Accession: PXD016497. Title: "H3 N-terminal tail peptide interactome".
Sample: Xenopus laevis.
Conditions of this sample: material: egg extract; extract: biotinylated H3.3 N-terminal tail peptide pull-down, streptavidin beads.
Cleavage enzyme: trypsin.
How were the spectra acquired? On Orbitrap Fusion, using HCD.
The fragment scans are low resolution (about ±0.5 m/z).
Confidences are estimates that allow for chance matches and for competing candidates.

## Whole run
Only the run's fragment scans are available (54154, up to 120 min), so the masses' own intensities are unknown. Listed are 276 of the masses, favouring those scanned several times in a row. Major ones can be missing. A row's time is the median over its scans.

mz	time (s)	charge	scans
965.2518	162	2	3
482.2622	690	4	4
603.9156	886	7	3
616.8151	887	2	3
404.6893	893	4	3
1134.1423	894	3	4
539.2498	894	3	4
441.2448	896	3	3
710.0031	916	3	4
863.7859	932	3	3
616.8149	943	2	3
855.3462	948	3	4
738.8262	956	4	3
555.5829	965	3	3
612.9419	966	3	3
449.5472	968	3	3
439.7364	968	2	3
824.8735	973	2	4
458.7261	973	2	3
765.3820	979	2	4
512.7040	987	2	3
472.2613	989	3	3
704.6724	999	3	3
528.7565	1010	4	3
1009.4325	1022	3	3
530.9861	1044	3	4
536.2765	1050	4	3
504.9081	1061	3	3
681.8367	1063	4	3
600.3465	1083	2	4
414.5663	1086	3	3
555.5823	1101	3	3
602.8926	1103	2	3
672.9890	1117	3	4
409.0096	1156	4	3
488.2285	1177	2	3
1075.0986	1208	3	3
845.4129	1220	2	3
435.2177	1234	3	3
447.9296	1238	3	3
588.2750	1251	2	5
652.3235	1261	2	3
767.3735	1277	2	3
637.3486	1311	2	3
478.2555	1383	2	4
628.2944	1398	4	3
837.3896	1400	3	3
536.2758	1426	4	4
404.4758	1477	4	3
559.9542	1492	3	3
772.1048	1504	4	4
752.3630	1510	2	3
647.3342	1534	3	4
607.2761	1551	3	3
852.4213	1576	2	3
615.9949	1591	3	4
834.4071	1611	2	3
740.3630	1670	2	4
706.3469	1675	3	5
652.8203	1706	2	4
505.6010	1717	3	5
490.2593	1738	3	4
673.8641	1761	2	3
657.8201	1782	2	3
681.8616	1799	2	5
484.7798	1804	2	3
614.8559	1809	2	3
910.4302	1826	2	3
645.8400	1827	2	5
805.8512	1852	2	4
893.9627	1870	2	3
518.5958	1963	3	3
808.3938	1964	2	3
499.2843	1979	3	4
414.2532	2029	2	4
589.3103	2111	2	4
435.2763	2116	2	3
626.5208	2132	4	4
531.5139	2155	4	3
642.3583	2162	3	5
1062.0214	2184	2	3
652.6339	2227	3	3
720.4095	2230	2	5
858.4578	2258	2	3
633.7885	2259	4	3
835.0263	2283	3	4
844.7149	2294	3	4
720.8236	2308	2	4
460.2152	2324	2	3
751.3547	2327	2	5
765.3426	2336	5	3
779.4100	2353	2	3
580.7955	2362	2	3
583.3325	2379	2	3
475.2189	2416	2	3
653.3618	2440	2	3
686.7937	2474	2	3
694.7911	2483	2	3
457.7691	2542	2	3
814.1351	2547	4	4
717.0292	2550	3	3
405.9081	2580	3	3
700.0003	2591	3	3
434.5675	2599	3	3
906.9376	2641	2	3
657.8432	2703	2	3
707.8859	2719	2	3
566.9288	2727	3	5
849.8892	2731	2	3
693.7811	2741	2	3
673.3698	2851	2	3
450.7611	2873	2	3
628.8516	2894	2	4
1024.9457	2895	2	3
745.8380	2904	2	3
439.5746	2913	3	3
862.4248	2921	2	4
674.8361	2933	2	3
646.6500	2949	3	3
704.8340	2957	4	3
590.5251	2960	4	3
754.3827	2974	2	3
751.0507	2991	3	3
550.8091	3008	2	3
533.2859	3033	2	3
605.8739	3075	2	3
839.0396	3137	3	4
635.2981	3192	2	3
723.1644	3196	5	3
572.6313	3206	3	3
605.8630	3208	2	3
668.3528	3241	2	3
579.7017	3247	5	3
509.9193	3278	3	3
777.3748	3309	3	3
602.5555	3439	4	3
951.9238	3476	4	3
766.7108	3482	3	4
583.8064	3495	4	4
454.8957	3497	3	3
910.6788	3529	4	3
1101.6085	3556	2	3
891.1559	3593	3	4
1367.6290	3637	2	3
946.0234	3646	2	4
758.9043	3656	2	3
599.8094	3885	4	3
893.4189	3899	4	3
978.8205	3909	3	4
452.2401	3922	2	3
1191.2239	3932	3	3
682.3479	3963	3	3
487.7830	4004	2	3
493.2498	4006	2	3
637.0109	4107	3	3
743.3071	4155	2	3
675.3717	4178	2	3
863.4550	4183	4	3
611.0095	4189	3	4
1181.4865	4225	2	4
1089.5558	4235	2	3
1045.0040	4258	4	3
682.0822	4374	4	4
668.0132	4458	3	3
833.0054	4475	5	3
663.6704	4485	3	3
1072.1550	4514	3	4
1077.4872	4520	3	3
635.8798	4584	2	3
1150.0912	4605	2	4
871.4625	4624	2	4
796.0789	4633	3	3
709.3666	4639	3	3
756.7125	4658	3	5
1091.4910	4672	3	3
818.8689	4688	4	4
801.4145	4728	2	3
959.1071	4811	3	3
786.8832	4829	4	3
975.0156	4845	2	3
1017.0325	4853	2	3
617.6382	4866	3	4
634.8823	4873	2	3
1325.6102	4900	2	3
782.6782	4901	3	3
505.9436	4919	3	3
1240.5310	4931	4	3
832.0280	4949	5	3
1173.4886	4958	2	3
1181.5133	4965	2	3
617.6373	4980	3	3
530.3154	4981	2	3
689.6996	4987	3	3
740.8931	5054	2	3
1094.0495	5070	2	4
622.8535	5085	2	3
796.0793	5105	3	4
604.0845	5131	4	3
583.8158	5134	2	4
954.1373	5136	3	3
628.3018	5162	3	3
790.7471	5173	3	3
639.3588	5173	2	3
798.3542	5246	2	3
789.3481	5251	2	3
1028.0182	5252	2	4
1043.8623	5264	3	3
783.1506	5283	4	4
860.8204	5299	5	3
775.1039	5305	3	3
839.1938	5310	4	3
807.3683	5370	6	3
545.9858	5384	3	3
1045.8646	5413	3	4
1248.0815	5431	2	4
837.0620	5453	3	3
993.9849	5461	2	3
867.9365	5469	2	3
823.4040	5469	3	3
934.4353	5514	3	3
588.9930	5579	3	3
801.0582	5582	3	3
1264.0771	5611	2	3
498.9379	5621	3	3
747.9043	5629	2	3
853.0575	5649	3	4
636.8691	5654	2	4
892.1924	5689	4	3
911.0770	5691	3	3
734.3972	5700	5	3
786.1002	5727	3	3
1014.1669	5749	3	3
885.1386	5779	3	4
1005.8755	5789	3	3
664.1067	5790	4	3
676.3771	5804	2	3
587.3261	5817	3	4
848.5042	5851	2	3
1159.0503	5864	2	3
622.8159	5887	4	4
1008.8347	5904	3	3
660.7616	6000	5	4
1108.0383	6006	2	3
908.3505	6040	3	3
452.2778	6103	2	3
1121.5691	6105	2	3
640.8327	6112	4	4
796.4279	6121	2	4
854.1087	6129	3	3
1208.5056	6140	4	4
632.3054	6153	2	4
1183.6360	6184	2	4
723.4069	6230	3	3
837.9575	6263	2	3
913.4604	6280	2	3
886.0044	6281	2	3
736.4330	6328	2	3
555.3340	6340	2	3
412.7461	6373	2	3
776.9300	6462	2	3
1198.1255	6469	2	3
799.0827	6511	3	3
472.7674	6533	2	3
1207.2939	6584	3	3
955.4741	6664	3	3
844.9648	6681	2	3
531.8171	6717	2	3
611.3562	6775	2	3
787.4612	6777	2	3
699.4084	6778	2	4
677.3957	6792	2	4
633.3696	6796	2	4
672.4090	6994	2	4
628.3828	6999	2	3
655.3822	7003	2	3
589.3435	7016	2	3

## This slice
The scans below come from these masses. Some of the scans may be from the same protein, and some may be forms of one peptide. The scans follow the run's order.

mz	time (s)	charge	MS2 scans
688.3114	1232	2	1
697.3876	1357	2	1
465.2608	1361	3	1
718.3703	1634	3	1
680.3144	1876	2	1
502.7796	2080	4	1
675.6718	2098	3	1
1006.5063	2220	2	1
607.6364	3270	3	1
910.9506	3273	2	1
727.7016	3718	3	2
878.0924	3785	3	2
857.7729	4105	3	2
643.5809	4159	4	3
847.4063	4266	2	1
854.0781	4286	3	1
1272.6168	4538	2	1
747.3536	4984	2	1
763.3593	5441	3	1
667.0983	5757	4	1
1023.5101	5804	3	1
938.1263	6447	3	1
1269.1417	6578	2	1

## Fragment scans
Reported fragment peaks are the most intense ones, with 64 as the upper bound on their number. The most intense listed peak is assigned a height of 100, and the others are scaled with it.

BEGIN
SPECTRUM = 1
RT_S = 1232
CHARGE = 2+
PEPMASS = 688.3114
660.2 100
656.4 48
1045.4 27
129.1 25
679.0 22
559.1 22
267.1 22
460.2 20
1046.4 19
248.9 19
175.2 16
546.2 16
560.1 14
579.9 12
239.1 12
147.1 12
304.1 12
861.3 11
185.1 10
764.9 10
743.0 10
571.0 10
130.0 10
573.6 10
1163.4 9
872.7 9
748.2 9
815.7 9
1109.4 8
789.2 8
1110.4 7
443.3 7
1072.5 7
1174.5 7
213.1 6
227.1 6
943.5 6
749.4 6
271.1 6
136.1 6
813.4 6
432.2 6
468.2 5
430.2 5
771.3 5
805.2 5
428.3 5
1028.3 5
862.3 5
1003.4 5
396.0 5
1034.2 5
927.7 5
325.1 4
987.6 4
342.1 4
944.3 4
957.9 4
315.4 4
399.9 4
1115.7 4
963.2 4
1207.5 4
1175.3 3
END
Peak identities: 175.2 (y1 +R), 304.1 (y2 +E), 546.2 (y4 +LE), 748.2 (y6 +SD), 861.3 (y7 +I), 1109.4 (y9 +TM[+15.9949]), 267.1 (b2 +HE), 943.5 (b8), 1072.5 (b9 +E), 239.1 (a2), 862.3 (y7 M+1), 1110.4 (y9 M+1)
Hits:
- HETM[+15.9949]ISDLEER 0.99

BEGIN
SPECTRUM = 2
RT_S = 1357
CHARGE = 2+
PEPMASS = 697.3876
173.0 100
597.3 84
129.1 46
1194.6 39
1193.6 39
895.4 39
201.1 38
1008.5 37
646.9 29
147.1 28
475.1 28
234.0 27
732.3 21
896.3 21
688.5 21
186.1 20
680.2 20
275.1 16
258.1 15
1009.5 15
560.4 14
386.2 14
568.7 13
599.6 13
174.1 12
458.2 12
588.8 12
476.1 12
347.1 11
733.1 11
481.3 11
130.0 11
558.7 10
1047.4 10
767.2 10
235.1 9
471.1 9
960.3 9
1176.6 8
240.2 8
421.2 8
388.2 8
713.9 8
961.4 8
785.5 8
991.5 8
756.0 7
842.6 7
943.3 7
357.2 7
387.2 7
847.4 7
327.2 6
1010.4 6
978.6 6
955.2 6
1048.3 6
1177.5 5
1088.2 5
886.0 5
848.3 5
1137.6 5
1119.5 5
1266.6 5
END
Peak identities: 147.1 (y1 +K), 234.0 (y2 +S), 347.1 (y3 +L), 475.1 (y4 +Q), 732.3 (y6 +KE), 895.4 (y7 +Y), 1008.5 (y8 +L), 568.7 (y9^2 +Q), 1193.6 (y10 +G), 597.3 (y10^2), 646.9 (y11^2 +V), 201.1 (b2 +TV), 258.1 (b3 +G), 386.2 (b4 +Q), 1047.4 (b9), 129.1 (y1-18), 458.2 (y4-17), 991.5 (y8-17), 1119.5 (y9-17), 1176.6 (y10-17), 240.2 (b3-18), 481.3 (b5-18), 173.0 (a2), 471.1 (a5), 688.5 (precursor-18^2), 476.1 (y4 M+1), 733.1 (y6 M+1), 896.3 (y7 M+1), 1009.5 (y8 M+1), 1048.3 (b9 M+1), 1177.5 (y10-17 M+1)
Hits:
- TVGQLYKEQLSK 0.99

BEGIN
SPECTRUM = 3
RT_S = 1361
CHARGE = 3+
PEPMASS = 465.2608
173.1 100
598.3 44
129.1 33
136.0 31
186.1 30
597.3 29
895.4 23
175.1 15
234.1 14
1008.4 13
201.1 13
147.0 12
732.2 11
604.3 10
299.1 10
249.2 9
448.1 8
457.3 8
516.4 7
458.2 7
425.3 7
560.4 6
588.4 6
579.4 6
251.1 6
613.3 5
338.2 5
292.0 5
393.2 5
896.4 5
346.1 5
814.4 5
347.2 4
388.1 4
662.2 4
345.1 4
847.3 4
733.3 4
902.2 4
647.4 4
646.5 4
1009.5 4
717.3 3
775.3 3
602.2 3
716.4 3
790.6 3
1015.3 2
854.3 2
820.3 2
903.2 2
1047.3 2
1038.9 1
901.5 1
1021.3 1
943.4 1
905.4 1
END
The same neutral mass as scan 2, in a different charge state and at about the same time. The peaks in common include that scan's b2, y1, y2, y6, y7, y8 and y10^2.
Peak identities: 147.0 (y1 +K), 234.1 (y2 +S), 604.3 (y5 +EQL), 732.2 (y6 +K), 895.4 (y7 +Y), 448.1 (y7^2), 299.1 (y7^3), 1008.4 (y8 +L), 597.3 (y10^2 +GQ), 201.1 (b2 +TV), 662.2 (b6), 129.1 (y1-18), 173.1 (a2), 136.0 (immonium Y), 733.3 (y6 M+1), 896.4 (y7 M+1), 1009.5 (y8 M+1)
Hits:
- TVGQLYKEQLSK 0.99

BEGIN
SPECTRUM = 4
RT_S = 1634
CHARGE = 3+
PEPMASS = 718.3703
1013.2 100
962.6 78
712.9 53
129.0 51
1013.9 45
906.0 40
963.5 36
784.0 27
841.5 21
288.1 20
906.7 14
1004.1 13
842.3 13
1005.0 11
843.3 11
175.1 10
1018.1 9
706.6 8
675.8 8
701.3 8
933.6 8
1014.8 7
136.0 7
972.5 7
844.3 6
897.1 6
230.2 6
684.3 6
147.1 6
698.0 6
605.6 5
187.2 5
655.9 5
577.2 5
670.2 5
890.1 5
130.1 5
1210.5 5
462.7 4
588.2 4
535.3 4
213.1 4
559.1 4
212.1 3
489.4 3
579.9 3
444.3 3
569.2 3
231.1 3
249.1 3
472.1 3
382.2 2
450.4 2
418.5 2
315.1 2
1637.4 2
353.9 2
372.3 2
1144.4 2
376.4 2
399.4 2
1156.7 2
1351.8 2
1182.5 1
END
Peak identities: 175.1 (y1 +R), 288.1 (y2 +I), 972.5 (y8), 1210.5 (y10 +TH), 784.0 (y13^2 +EAR), 841.5 (y14^2 +D), 906.0 (y15^2 +E), 962.6 (y16^2 +L), 1013.2 (y17^2 +T), 230.2 (b2 +KT), 472.1 (b4 +LE), 655.9 (b11^2), 933.6 (b16^2), 1004.1 (y17-18^2), 212.1 (b2-18), 213.1 (b2-17), 569.2 (b5-18), 315.1 (a3), 444.3 (a4)
Hits:
- KTLEDEARTHEGQIQEIR 0.99

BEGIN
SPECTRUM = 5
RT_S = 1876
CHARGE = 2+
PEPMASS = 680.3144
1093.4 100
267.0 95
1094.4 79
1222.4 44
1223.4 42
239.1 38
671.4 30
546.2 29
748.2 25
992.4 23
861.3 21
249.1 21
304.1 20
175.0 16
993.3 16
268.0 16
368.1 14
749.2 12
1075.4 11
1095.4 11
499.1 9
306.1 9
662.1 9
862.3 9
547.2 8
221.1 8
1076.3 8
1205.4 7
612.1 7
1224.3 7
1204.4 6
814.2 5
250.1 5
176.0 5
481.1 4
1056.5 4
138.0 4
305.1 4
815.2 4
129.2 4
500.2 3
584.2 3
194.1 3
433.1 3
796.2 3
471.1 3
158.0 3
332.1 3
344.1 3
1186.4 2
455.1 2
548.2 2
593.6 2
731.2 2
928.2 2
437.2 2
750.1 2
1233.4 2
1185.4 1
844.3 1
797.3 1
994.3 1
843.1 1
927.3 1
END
Relative to scan 1, the neutral mass is about 15.99 Da lighter. The peaks in common include that scan's b2, y1, y2, y4, y6 and y7. Shifted by that mass: that scan's b8 to 927.3, b9 to 1056.5, y9 to 1093.4.
Peak identities: 175.0 (y1 +R), 304.1 (y2 +E), 433.1 (y3 +E), 546.2 (y4 +L), 748.2 (y6 +SD), 861.3 (y7 +I), 992.4 (y8 +M), 1093.4 (y9 +T), 1222.4 (y10 +E), 267.0 (b2 +HE), 368.1 (b3 +T), 499.1 (b4 +M), 612.1 (b5 +I), 814.2 (b7 +SD), 927.3 (b8 +L), 1056.5 (b9 +E), 1185.4 (b10 +E), 158.0 (y1-17), 844.3 (y7-17), 1075.4 (y9-18), 1204.4 (y10-18), 1205.4 (y10-17), 249.1 (b2-18), 481.1 (b4-18), 796.2 (b7-18), 239.1 (a2), 471.1 (a4), 671.4 (precursor-18^2), 500.2 (b4 M+1), 749.2 (y6 M+1), 862.3 (y7 M+1), 993.3 (y8 M+1), 1094.4 (y9 M+1), 1223.4 (y10 M+1)
Hits:
- HETMISDLEER 0.99

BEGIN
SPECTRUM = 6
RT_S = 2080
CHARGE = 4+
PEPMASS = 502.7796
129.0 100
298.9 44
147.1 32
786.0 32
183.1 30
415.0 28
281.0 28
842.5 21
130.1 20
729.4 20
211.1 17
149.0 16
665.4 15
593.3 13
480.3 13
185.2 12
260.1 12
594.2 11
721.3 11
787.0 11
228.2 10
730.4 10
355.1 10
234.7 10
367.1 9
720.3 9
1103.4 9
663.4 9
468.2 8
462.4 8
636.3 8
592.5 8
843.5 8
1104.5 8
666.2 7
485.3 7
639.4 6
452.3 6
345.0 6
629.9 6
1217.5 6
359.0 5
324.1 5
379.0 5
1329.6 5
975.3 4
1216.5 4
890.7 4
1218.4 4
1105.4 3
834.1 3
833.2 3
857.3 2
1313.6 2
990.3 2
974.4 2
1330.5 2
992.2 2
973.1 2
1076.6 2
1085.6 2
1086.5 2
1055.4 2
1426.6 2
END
Peak identities: 147.1 (y1 +K), 355.1 (y3 +HA), 468.2 (y4 +L), 234.7 (y4^2), 629.9 (y10^2), 1329.6 (y11 +A), 665.4 (y11^2), 729.4 (y12^2 +Q), 786.0 (y13^2 +L), 842.5 (y14^2 +L), 228.2 (b2 +VK), 129.0 (y1-18), 720.3 (y12-18^2), 211.1 (b2-17), 1330.5 (y11 M+1)
Hits:
- VKPLLQANRFDEELHAK 0.99

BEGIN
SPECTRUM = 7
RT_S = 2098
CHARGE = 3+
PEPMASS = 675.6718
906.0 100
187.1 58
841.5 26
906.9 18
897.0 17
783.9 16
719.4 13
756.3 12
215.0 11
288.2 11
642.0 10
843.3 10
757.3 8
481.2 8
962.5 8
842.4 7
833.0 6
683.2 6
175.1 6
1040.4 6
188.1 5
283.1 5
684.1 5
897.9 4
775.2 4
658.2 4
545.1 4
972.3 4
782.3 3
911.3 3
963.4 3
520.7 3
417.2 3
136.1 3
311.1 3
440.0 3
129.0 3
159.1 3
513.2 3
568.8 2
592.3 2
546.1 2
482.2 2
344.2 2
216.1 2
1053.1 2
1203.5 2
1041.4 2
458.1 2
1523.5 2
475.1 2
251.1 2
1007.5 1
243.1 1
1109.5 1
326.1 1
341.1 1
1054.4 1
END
Compared with scan 4, the neutral mass is about 128.10 Da lighter. Recurring here: scan 4's y1, y2, y8, y13^2, y14^2, y15^2 and y16^2. Moved by the same mass: scan 4's b4 to 344.2 (b3 here).
Peak identities: 175.1 (y1 +R), 288.2 (y2 +I), 417.2 (y3 +E), 545.1 (y4 +Q), 658.2 (y5 +I), 843.3 (y7 +GQ), 972.3 (y8 +E), 1109.5 (y9 +H), 719.4 (y12^2 +ART), 783.9 (y13^2 +E), 841.5 (y14^2 +D), 906.0 (y15^2 +E), 962.5 (y16^2 +L), 642.0 (y16^3), 215.0 (b2 +TL), 344.2 (b3 +E), 897.0 (y15-18^2), 187.1 (a2)
Hits:
- TLEDEARTHEGQIQEIR 0.99

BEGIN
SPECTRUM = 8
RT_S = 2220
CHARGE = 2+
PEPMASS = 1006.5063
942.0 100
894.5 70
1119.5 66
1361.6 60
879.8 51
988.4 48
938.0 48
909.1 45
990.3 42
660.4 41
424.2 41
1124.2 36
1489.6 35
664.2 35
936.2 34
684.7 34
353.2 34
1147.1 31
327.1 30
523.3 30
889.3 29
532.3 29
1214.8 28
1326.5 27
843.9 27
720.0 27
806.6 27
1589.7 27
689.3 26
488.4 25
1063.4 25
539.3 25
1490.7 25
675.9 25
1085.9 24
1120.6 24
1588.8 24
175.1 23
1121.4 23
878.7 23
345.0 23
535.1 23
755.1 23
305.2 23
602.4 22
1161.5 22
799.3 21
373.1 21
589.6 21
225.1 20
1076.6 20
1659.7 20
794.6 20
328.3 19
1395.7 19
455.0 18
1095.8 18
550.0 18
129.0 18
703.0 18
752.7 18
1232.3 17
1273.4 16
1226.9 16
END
Peak identities: 175.1 (y1 +R), 532.3 (y4 +QTK), 1489.6 (y12), 1588.8 (y13 +V), 1659.7 (y14 +A), 938.0 (y16^2 +SQ), 225.1 (b2 +HS), 353.2 (b3 +Q), 424.2 (b4 +A), 523.3 (b5 +V), 1214.8 (y10-17), 894.5 (b8 or y15^2), 1490.7 (y12 M+1), 1589.7 (y13 M+1)
Hits:
- HSQAVEELSEQLEQTKR 0.99

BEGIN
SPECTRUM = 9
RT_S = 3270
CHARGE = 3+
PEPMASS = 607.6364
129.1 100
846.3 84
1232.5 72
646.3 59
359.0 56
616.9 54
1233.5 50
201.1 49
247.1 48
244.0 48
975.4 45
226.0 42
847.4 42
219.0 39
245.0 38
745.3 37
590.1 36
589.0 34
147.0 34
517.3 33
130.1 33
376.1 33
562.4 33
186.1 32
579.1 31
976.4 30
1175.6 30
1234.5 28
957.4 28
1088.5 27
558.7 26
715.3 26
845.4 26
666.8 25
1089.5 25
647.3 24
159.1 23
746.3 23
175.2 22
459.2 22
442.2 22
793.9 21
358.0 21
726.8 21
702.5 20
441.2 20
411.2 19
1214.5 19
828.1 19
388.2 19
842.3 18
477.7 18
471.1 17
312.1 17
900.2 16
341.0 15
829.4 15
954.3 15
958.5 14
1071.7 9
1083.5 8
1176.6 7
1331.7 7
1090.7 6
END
Peak identities: 147.0 (y1 +K), 388.2 (y3 +LK), 517.3 (y4 +E), 646.3 (y5 +E), 745.3 (y6 +V), 1088.5 (y9 +LET), 1232.5 (y11 +GS), 616.9 (y11^2), 1331.7 (y12 +V), 666.8 (y12^2), 845.4 (y15^2 +DEN), 247.1 (b2 +MD), 376.1 (b3 +E), 589.0 (b5 +NV), 129.1 (y1-18), 715.3 (b7-18), 219.0 (a2), 846.3 (y7 or b8), 957.4 (y8-18 or b9-18), 975.4 (y8 or b9), 1175.6 (y10 or b11), 647.3 (y5 M+1), 746.3 (y6 M+1), 1233.5 (y11 M+1)
Hits:
- MDENVGSLETVEELKK 0.99

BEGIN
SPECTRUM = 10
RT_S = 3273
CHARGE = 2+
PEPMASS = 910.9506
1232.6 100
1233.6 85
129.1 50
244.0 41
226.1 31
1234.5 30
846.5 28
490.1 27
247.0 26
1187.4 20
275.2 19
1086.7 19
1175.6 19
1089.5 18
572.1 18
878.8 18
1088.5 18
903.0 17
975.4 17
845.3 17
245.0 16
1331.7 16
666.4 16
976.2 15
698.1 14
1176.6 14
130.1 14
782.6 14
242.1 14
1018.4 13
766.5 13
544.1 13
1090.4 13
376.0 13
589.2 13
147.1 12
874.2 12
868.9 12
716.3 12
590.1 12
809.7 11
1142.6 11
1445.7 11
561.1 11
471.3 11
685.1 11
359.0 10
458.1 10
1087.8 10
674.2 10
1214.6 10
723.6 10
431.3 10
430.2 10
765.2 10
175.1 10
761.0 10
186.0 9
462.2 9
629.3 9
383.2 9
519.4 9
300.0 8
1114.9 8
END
Same neutral mass as scan 9, at another charge and at about the same time. The peaks in common include scan 9's b2, b3, b5, y1, y9, y11, y12 and y12^2.
Peak identities: 147.1 (y1 +K), 275.2 (y2 +K), 846.5 (y7), 1088.5 (y9 +LE), 1175.6 (y10 +S), 1232.6 (y11 +G), 1331.7 (y12 +V), 666.4 (y12^2), 1445.7 (y13 +N), 723.6 (y13^2), 247.0 (b2 +MD), 376.0 (b3 +E), 490.1 (b4 +N), 589.2 (b5 +V), 129.1 (y1-18), 1214.6 (y11-18), 572.1 (b5-17), 716.3 (b7-17), 462.2 (a4), 561.1 (a5), 629.3 (b6-17 or y5-17), 975.4 (y8 or b9), 1176.6 (y10 M+1), 1233.6 (y11 M+1)
Hits:
- MDENVGSLETVEELKK 0.99

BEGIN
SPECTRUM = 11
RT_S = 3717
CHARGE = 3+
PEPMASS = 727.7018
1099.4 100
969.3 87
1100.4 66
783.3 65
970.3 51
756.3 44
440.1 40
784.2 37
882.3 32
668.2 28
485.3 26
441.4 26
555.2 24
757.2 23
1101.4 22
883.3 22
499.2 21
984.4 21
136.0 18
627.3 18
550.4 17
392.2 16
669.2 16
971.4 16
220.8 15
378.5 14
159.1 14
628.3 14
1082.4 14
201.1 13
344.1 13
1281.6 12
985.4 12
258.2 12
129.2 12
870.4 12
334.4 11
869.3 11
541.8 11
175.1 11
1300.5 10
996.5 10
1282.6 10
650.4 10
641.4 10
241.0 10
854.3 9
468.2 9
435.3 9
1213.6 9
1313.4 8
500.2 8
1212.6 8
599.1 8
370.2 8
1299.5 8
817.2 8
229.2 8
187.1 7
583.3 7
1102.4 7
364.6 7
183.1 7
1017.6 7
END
Peak identities: 175.1 (y1 +R), 440.1 (y3 +HQ), 220.8 (y3^2), 555.2 (y4 +D), 668.2 (y5 +L), 783.3 (y6 +D), 392.2 (y6^2), 882.3 (y7 +V), 969.3 (y8 +S), 485.3 (y8^2), 1082.4 (y9 +I), 599.1 (y10^2 +D), 258.2 (b2 +TR), 499.2 (b4 +LQ), 627.3 (b5 +Q), 756.3 (b6 +E), 378.5 (b6^2), 869.3 (b7 +L), 435.3 (b7^2), 984.4 (b8 +D), 1099.4 (b9 +D), 550.4 (b9^2), 1212.6 (b10 +I), 1299.5 (b11 +S), 650.4 (b11^2), 241.0 (b2-17), 1281.6 (b11-18), 641.4 (b11-18^2), 500.2 (b4 M+1), 669.2 (y5 M+1), 784.2 (y6 M+1), 883.3 (y7 M+1), 970.3 (y8 M+1), 985.4 (b8 M+1), 1100.4 (b9 M+1), 1282.6 (b11-18 M+1)
Hits:
- TRLQQELDDISVDLDHQR 0.99

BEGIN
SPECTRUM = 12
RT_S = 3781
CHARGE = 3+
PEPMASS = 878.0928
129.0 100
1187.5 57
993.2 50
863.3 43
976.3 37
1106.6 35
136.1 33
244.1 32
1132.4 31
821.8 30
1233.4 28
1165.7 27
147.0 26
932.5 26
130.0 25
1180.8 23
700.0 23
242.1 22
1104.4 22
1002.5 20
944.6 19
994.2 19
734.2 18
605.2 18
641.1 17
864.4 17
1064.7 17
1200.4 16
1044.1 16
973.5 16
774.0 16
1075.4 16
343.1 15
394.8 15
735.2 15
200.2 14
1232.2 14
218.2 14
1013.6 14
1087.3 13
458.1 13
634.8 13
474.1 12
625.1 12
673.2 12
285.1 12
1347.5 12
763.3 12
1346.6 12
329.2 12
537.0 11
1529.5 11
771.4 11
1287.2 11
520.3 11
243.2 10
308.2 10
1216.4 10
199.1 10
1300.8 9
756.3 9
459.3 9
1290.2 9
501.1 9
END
Peak identities: 147.0 (y1 +K), 218.2 (y2 +A), 605.2 (y5 +EEE), 734.2 (y6 +E), 863.3 (y7 +E), 976.3 (y8 +L), 1104.4 (y9 +Q), 1233.4 (y10 +E), 1346.6 (y11 +L), 944.6 (y16^2), 1132.4 (y19^2 +MED), 242.1 (b2 +LK), 501.1 (b4 +QM), 1002.5 (b8), 129.0 (y1-18), 329.2 (y3-18), 458.1 (y4-18), 634.8 (b11-18^2), 1187.5 (y20-18^2 or y20-17^2), 864.4 (y7 M+1), 1347.5 (y11 M+1)
Hits:
- LKQMEDEKNGLLEQLEEEEEAK 0.99

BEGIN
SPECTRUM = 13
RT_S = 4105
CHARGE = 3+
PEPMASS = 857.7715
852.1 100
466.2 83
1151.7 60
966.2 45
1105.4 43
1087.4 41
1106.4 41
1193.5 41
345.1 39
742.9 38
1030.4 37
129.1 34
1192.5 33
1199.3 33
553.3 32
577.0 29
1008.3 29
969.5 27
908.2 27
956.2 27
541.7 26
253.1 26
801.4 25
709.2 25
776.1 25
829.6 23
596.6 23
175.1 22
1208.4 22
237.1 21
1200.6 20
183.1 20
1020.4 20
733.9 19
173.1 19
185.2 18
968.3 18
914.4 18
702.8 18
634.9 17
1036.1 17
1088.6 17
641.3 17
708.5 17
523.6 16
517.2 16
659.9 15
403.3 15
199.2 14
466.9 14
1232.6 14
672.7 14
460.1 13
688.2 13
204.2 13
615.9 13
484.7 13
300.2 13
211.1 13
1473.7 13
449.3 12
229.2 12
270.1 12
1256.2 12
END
Peak identities: 175.1 (y1 +R), 237.1 (y4^2 +RAA), 345.1 (y6^2 +SE), 466.2 (y8^2 +LE), 709.2 (y12^2), 966.2 (y17^2), 1030.4 (y18^2 +E), 1087.4 (y19^2 +L), 1151.7 (y20^2 +E), 270.1 (b2 +IR), 641.3 (b5 +ELE), 969.5 (b8 +SQI), 634.9 (b11^2 +GEL), 1199.3 (b21^2), 229.2 (y2-17), 300.2 (y3-17), 801.4 (y7-17), 253.1 (b2-17), 852.1 (precursor-18^3)
Hits:
- IRELESQIGELQEDLESERAAR 0.99

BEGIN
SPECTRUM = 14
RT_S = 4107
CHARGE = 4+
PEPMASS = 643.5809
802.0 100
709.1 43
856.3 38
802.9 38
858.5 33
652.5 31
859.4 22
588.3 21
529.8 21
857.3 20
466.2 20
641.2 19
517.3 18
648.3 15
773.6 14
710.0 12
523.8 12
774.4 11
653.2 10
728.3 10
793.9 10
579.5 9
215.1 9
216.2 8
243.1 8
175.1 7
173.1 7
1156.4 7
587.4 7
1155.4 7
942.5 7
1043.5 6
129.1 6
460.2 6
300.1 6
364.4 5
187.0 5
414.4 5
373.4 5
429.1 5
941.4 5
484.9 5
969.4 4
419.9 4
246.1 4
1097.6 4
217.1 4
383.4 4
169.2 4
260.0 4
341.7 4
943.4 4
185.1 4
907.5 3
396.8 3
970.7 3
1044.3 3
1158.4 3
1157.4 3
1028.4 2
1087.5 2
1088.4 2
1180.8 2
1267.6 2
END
The same neutral mass as scan 13, in a different charge state and at about the same time. Shared peaks include scan 13's b5, b8, y1, y8^2 and y12^2.
Peak identities: 175.1 (y1 +R), 246.1 (y2 +A), 466.2 (y8^2), 523.8 (y9^2 +D), 588.3 (y10^2 +E), 652.5 (y11^2 +Q), 709.1 (y12^2 +L), 773.6 (y13^2 +E), 802.0 (y14^2 +G), 858.5 (y15^2 +I), 641.2 (b5), 728.3 (b6 +S), 856.3 (b7 +Q), 969.4 (b8 +I), 1155.4 (b10 +GE), 300.1 (y3-17), 1028.4 (y9-18), 1158.4 (y10-17), 857.3 (b7 M+1)
Hits:
- IRELESQIGELQEDLESERAAR 0.98

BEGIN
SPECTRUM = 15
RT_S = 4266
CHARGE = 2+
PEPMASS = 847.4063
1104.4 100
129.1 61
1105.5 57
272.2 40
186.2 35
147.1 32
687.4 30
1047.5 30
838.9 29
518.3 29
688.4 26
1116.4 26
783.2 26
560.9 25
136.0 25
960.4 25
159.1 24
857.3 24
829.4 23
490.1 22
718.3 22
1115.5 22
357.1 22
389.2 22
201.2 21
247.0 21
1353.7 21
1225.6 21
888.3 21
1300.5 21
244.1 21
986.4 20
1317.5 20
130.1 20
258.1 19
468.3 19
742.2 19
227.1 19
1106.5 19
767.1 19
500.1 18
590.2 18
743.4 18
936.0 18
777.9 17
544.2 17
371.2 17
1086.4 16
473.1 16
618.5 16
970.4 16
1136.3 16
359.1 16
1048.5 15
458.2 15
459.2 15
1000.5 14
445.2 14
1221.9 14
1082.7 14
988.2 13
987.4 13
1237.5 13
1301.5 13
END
Peak identities: 147.1 (y1 +K), 389.2 (y3 +EL), 518.3 (y4 +E), 718.3 (y6 +TV), 960.4 (y8 +LE), 1047.5 (y9 +S), 1104.4 (y10 +G), 1317.5 (y12 +NV), 247.0 (b2 +MD), 490.1 (b4 +EN), 129.1 (y1-18), 371.2 (y3-18), 473.1 (b4-17), 1048.5 (y9 M+1), 1105.5 (y10 M+1)
Hits:
- MDENVGSLETVEELK as its M+1 isotope 0.99

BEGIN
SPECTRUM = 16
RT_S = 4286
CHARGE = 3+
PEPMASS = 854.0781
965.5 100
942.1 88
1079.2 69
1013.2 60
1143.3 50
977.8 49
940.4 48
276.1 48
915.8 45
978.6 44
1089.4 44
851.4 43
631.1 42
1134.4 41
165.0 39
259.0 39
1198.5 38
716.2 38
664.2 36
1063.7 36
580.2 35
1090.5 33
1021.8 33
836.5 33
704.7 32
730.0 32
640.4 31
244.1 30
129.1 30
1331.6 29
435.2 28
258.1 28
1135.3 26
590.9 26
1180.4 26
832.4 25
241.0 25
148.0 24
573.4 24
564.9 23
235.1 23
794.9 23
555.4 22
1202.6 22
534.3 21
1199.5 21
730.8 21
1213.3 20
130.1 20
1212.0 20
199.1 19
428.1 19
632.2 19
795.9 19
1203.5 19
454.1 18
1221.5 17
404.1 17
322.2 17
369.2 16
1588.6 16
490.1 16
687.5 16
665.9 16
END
Peak identities: 573.4 (y5), 1089.4 (y9), 1202.6 (y10 +L), 665.9 (y11^2 +Q), 730.8 (y12^2 +E), 1588.6 (y13 +E), 794.9 (y13^2), 851.4 (y14^2 +L), 915.8 (y15^2 +E), 965.5 (y16^2 +V), 1021.8 (y17^2 +I), 1079.2 (y18^2 +N), 276.1 (b2 +M[+15.9949]Q), 404.1 (b3 +Q), 631.1 (b5 +NI), 129.1 (y1-18), 490.1 (a4), 258.1 (y2-17 or b2-18), 1143.3 (y19^2 or b19^2), 632.2 (b5 M+1), 1090.5 (y9 M+1), 1203.5 (y10 M+1)
Hits:
- M[+15.9949]QQNIVELEEQLEEEEAARQK 0.99

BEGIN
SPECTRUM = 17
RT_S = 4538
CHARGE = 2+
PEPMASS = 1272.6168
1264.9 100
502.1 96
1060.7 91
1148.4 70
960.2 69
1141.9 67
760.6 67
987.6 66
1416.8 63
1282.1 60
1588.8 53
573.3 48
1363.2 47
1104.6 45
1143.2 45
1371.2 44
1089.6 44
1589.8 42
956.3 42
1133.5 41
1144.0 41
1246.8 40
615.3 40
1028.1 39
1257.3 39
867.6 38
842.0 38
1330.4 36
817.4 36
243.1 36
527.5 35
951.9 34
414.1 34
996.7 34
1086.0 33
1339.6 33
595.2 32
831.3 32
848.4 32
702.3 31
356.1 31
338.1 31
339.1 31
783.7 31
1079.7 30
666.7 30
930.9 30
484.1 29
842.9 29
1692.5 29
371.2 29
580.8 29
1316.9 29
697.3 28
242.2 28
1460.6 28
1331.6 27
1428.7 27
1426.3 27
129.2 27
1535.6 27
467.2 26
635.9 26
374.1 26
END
Relative to scan 16, the neutral mass is about 15.99 Da lighter. Shared peaks include that scan's y5, y9 and y13. Shifted by that mass: scan 16's b5 to 615.3.
Peak identities: 573.3 (y5), 702.3 (y6 +E), 831.3 (y7 +E), 1089.6 (y9 +EE), 1330.4 (y11 +QL), 1588.8 (y13 +EE), 1143.2 (y19^2), 615.3 (b5), 956.3 (b8 +VEL), 129.2 (y1-18), 242.2 (b2-18), 243.1 (b2-17), 371.2 (b3-17), 484.1 (b4-18), 697.3 (b6-17), 502.1 (b4 or y4), 1331.6 (y11 M+1), 1589.8 (y13 M+1)
Hits:
- MQQNIVELEEQLEEEEAARQK 0.99

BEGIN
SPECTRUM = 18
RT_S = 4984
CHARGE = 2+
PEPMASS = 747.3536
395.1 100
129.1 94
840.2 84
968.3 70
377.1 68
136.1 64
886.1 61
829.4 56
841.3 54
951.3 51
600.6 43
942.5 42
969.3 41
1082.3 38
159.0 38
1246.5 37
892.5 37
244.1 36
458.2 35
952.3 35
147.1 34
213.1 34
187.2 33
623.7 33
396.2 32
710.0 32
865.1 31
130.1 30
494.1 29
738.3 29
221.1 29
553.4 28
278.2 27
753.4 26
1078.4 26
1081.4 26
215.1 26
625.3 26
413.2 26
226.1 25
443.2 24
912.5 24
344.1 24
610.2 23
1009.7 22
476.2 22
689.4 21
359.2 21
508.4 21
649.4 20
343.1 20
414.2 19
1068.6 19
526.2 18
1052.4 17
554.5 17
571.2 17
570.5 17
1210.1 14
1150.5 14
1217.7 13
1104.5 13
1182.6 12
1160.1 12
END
Peak identities: 147.1 (y1 +K), 278.2 (y2 +M), 494.1 (y4 +TD), 625.3 (y5 +M), 753.4 (y6 +Q), 377.1 (y6^2), 840.2 (y7 +S), 968.3 (y8 +Q), 1081.4 (y9 +L), 1182.6 (y10 +T), 413.2 (b4), 526.2 (b5 +L), 129.1 (y1-18), 395.1 (b4-18), 508.4 (b5-18), 738.3 (precursor-18^2), 396.2 (b4-18 M+1), 841.3 (y7 M+1), 969.3 (y8 M+1)
Hits:
- [-17.0265]-QISTLQSQMTDMK 0.99

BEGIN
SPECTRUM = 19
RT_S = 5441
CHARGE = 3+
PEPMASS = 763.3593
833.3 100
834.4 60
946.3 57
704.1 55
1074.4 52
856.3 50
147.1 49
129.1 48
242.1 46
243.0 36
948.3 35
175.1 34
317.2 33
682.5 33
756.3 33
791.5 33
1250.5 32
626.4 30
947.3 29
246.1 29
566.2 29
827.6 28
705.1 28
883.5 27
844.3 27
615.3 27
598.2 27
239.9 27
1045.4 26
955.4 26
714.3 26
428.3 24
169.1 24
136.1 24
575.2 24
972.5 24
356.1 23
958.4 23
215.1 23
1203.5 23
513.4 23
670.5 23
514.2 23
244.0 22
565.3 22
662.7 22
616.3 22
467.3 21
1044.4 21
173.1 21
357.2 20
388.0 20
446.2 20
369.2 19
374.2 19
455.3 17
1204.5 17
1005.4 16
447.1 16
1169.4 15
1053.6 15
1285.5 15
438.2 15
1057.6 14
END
Relative to scan 17, this peptide measures about 256.16 Da lighter. Shared peaks include scan 17's b5. Moved by the same mass: that scan's y5 to 317.2 (y3 here), y6 to 446.2 (y4 here), y7 to 575.2 (y5 here), y9 to 833.3 (y7 here), y11 to 1074.4 (y9 here).
Peak identities: 175.1 (y1 +R), 246.1 (y2 +A), 317.2 (y3 +A), 446.2 (y4 +E), 575.2 (y5 +E), 704.1 (y6 +E), 833.3 (y7 +E), 946.3 (y8 +L), 1074.4 (y9 +Q), 1203.5 (y10 +E), 388.0 (b3 +MQQ), 615.3 (b5 +NI), 714.3 (b6 +V), 1057.6 (b18^2), 242.1 (b2-18), 598.2 (b5-17), 662.7 (b11-18^2), 705.1 (y6 M+1), 834.4 (y7 M+1), 947.3 (y8 M+1), 1204.5 (y10 M+1)
Hits:
- MQQNIVELEEQLEEEEAAR 0.99

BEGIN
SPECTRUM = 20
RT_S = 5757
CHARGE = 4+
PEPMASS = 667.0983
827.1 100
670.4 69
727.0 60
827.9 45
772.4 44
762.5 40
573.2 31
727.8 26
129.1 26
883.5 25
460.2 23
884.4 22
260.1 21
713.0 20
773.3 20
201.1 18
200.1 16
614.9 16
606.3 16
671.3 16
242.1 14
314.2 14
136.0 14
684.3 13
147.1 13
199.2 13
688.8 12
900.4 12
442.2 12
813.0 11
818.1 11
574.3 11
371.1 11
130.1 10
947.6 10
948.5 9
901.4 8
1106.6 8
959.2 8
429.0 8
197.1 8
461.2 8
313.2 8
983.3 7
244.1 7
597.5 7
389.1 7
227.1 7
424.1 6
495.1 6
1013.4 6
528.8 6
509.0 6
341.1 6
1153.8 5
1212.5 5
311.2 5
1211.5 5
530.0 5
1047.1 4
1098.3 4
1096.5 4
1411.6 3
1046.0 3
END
Peak identities: 147.1 (y1 +K), 260.1 (y2 +L), 389.1 (y3 +E), 460.2 (y4 +A), 573.2 (y5 +I), 772.4 (y7 +AQ), 900.4 (y8 +Q), 1013.4 (y9 +L), 1212.5 (y22^2), 242.1 (b2 +KL), 371.1 (b3 +E), 424.1 (b8^2), 1096.5 (b10 +LH), 1211.5 (b11 +D), 606.3 (b11^2), 670.4 (b12^2 +Q), 727.0 (b13^2 +I), 762.5 (b14^2 +A), 827.1 (b15^2 +E), 947.6 (b17^2 +LQ), 1047.1 (b19^2 +AQ), 129.1 (y1-18), 442.2 (y4-18), 684.3 (y6-17), 818.1 (b15-18^2), 883.5 (b16^2 or y8-17), 461.2 (y4 M+1), 574.3 (y5 M+1), 773.3 (y7 M+1), 901.4 (y8 M+1)
Hits:
- KLEGDSTDLHDQIAELQAQIAELK 0.99

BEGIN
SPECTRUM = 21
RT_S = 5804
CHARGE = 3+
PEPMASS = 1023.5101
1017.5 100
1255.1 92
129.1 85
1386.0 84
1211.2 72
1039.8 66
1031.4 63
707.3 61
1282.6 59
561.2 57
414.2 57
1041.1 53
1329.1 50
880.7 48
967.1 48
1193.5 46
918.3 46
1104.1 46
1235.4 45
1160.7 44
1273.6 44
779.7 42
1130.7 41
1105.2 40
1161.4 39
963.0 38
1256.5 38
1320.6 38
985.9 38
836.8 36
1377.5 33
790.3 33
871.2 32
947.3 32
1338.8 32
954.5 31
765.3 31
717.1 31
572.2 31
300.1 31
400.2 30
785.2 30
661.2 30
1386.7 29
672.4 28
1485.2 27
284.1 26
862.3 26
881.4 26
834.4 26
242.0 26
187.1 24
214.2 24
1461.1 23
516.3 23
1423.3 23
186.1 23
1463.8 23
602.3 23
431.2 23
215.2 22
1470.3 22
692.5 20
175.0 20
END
Peak identities: 431.2 (y3 +RQK), 661.2 (y5 +ET), 790.3 (y6 +E), 918.3 (y7 +Q), 1031.4 (y8 +L), 516.3 (y8^2), 1273.6 (y10 +EL), 1039.8 (y17^2), 1104.1 (y18^2 +E), 1160.7 (y19^2 +L), 1211.2 (y20^2 +T), 1255.1 (y21^2 +S), 836.8 (y21^3), 1386.0 (y23^2 +DF), 985.9 (y25^3 +GK), 414.2 (b4), 561.2 (b5 +F), 862.3 (b8 +STL), 963.0 (b17^2), 834.4 (b15^2 or a8), 1017.5 (precursor-18^3)
Hits:
- LGKDFSTLESQFQDAQELLQEETRQK 0.99

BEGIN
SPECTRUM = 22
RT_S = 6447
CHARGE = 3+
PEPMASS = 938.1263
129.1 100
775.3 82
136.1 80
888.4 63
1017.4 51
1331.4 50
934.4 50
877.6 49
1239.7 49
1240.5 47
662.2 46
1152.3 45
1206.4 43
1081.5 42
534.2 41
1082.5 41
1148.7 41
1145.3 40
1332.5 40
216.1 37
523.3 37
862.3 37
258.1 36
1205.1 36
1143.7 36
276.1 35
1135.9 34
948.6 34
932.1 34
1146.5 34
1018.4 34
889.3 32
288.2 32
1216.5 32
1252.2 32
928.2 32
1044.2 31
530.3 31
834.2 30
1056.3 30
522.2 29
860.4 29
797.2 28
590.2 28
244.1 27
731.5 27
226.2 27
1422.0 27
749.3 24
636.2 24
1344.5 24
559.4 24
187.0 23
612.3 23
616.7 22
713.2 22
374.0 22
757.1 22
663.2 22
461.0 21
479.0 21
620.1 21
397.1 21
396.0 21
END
Compared with scan 21, this peptide measures about 256.15 Da lighter. The peaks in common include scan 21's b8. Moved by the same mass: scan 21's y6 to 534.2 (y4 here), y7 to 662.2 (y5 here), y8 to 775.3 (y6 here), y10 to 1017.4 (y8 here).
Peak identities: 276.1 (y2 +TR), 534.2 (y4 +EE), 662.2 (y5 +Q), 775.3 (y6 +L), 888.4 (y7 +L), 1017.4 (y8 +E), 1145.3 (y9 +Q), 1216.5 (y10 +A), 1331.4 (y11 +D), 749.3 (b7), 862.3 (b8 +L), 1206.4 (b11 +ESQ), 834.2 (b15^2), 396.0 (b4-18), 397.1 (b4-17), 932.1 (precursor-18^3), 663.2 (y5 M+1), 889.3 (y7 M+1), 1018.4 (y8 M+1), 1146.5 (y9 M+1), 1332.5 (y11 M+1)
Hits:
- LGKDFSTLESQFQDAQELLQEETR 0.99

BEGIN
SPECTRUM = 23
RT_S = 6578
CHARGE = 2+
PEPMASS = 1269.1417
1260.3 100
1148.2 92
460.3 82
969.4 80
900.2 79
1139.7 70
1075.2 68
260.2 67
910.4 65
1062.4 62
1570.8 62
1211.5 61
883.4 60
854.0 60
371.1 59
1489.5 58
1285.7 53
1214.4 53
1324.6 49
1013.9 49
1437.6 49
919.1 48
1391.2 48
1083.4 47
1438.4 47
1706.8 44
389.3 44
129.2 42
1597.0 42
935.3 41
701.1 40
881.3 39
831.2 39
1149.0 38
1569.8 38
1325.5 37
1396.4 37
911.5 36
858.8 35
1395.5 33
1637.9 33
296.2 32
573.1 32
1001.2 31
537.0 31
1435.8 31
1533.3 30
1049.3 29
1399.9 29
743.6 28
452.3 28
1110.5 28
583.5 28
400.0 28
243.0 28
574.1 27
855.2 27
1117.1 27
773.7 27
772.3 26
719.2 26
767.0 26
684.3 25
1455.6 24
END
Compared with scan 20, the neutral mass is about 128.10 Da lighter. Shared peaks include that scan's y2, y3, y4 and y7. Shifted by that mass, divided by the ion's charge: that scan's b3 to 243.0 (b2 here), b11 to 1083.4 (b10 here), y22^2 to 1148.2 (y21^2 here).
Peak identities: 260.2 (y2 +LK), 389.3 (y3 +E), 460.3 (y4 +A), 772.3 (y7 +AQI), 1569.8 (y14), 1706.8 (y15 +H), 854.0 (y15^2), 1148.2 (y21^2), 243.0 (b2 +LE), 831.2 (b8), 1083.4 (b10 +HD), 1211.5 (b11 +Q), 1324.6 (b12 +I), 1395.5 (b13 +A), 919.1 (b17^2), 1075.2 (b20^2 +QIA), 1139.7 (b21^2 +E), 684.3 (y6-17), 1110.5 (y20-18^2), 883.4 (b16^2 or y8-17), 1260.3 (precursor-18^2), 1325.5 (b12 M+1)
Hits:
- LEGDSTDLHDQIAELQAQIAELK 0.99

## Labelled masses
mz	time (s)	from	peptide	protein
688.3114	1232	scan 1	HETM[+15.9949]ISDLEER	myh9.L
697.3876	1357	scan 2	TVGQLYKEQLSK	myh9.L
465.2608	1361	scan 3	TVGQLYKEQLSK	myh9.L
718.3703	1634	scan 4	KTLEDEARTHEGQIQEIR	myh9.L
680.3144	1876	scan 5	HETMISDLEER	myh9.L
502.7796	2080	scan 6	VKPLLQANRFDEELHAK	myh9.L
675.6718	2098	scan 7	TLEDEARTHEGQIQEIR	myh9.L
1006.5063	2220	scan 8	HSQAVEELSEQLEQTKR	myh9.L
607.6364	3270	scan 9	MDENVGSLETVEELKK	myh9.L
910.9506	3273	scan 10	MDENVGSLETVEELKK	myh9.L
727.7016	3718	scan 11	TRLQQELDDISVDLDHQR	myh9.L
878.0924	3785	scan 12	LKQMEDEKNGLLEQLEEEEEAK	myh9.L
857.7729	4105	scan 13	IRELESQIGELQEDLESERAAR	myh9.L
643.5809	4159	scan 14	IRELESQIGELQEDLESERAAR	myh9.L
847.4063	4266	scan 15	MDENVGSLETVEELK as its M+1 isotope	myh9.L
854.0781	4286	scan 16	M[+15.9949]QQNIVELEEQLEEEEAARQK	myh9.L
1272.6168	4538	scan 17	MQQNIVELEEQLEEEEAARQK	myh9.L
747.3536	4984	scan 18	[-17.0265]-QISTLQSQMTDMK	myh9.L
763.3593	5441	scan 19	MQQNIVELEEQLEEEEAAR	myh9.L
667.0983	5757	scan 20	KLEGDSTDLHDQIAELQAQIAELK	myh9.L
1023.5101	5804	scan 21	LGKDFSTLESQFQDAQELLQEETRQK	myh9.L
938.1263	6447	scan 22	LGKDFSTLESQFQDAQELLQEETR	myh9.L
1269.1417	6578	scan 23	LEGDSTDLHDQIAELQAQIAELK	myh9.L

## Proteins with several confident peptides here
- Scans 1, 2, 3, 4, 5, 6, 7, 8, 9, 10, 11, 12, 13, 14, 15, 16, 17, 18, 19, 20, 21, 22 and 23: 18 peptides of Myosin-9 (myh9.L, O93522). These scans cover residues 645-656, 834-850, 941-961, 1025-1035, 1052-1075, 1106-1127, 1174-1191, 1194-1210, 1299-1324, 1331-1352, 1358-1370, 1373-1388 and 1416-1433 of its 1964 residues.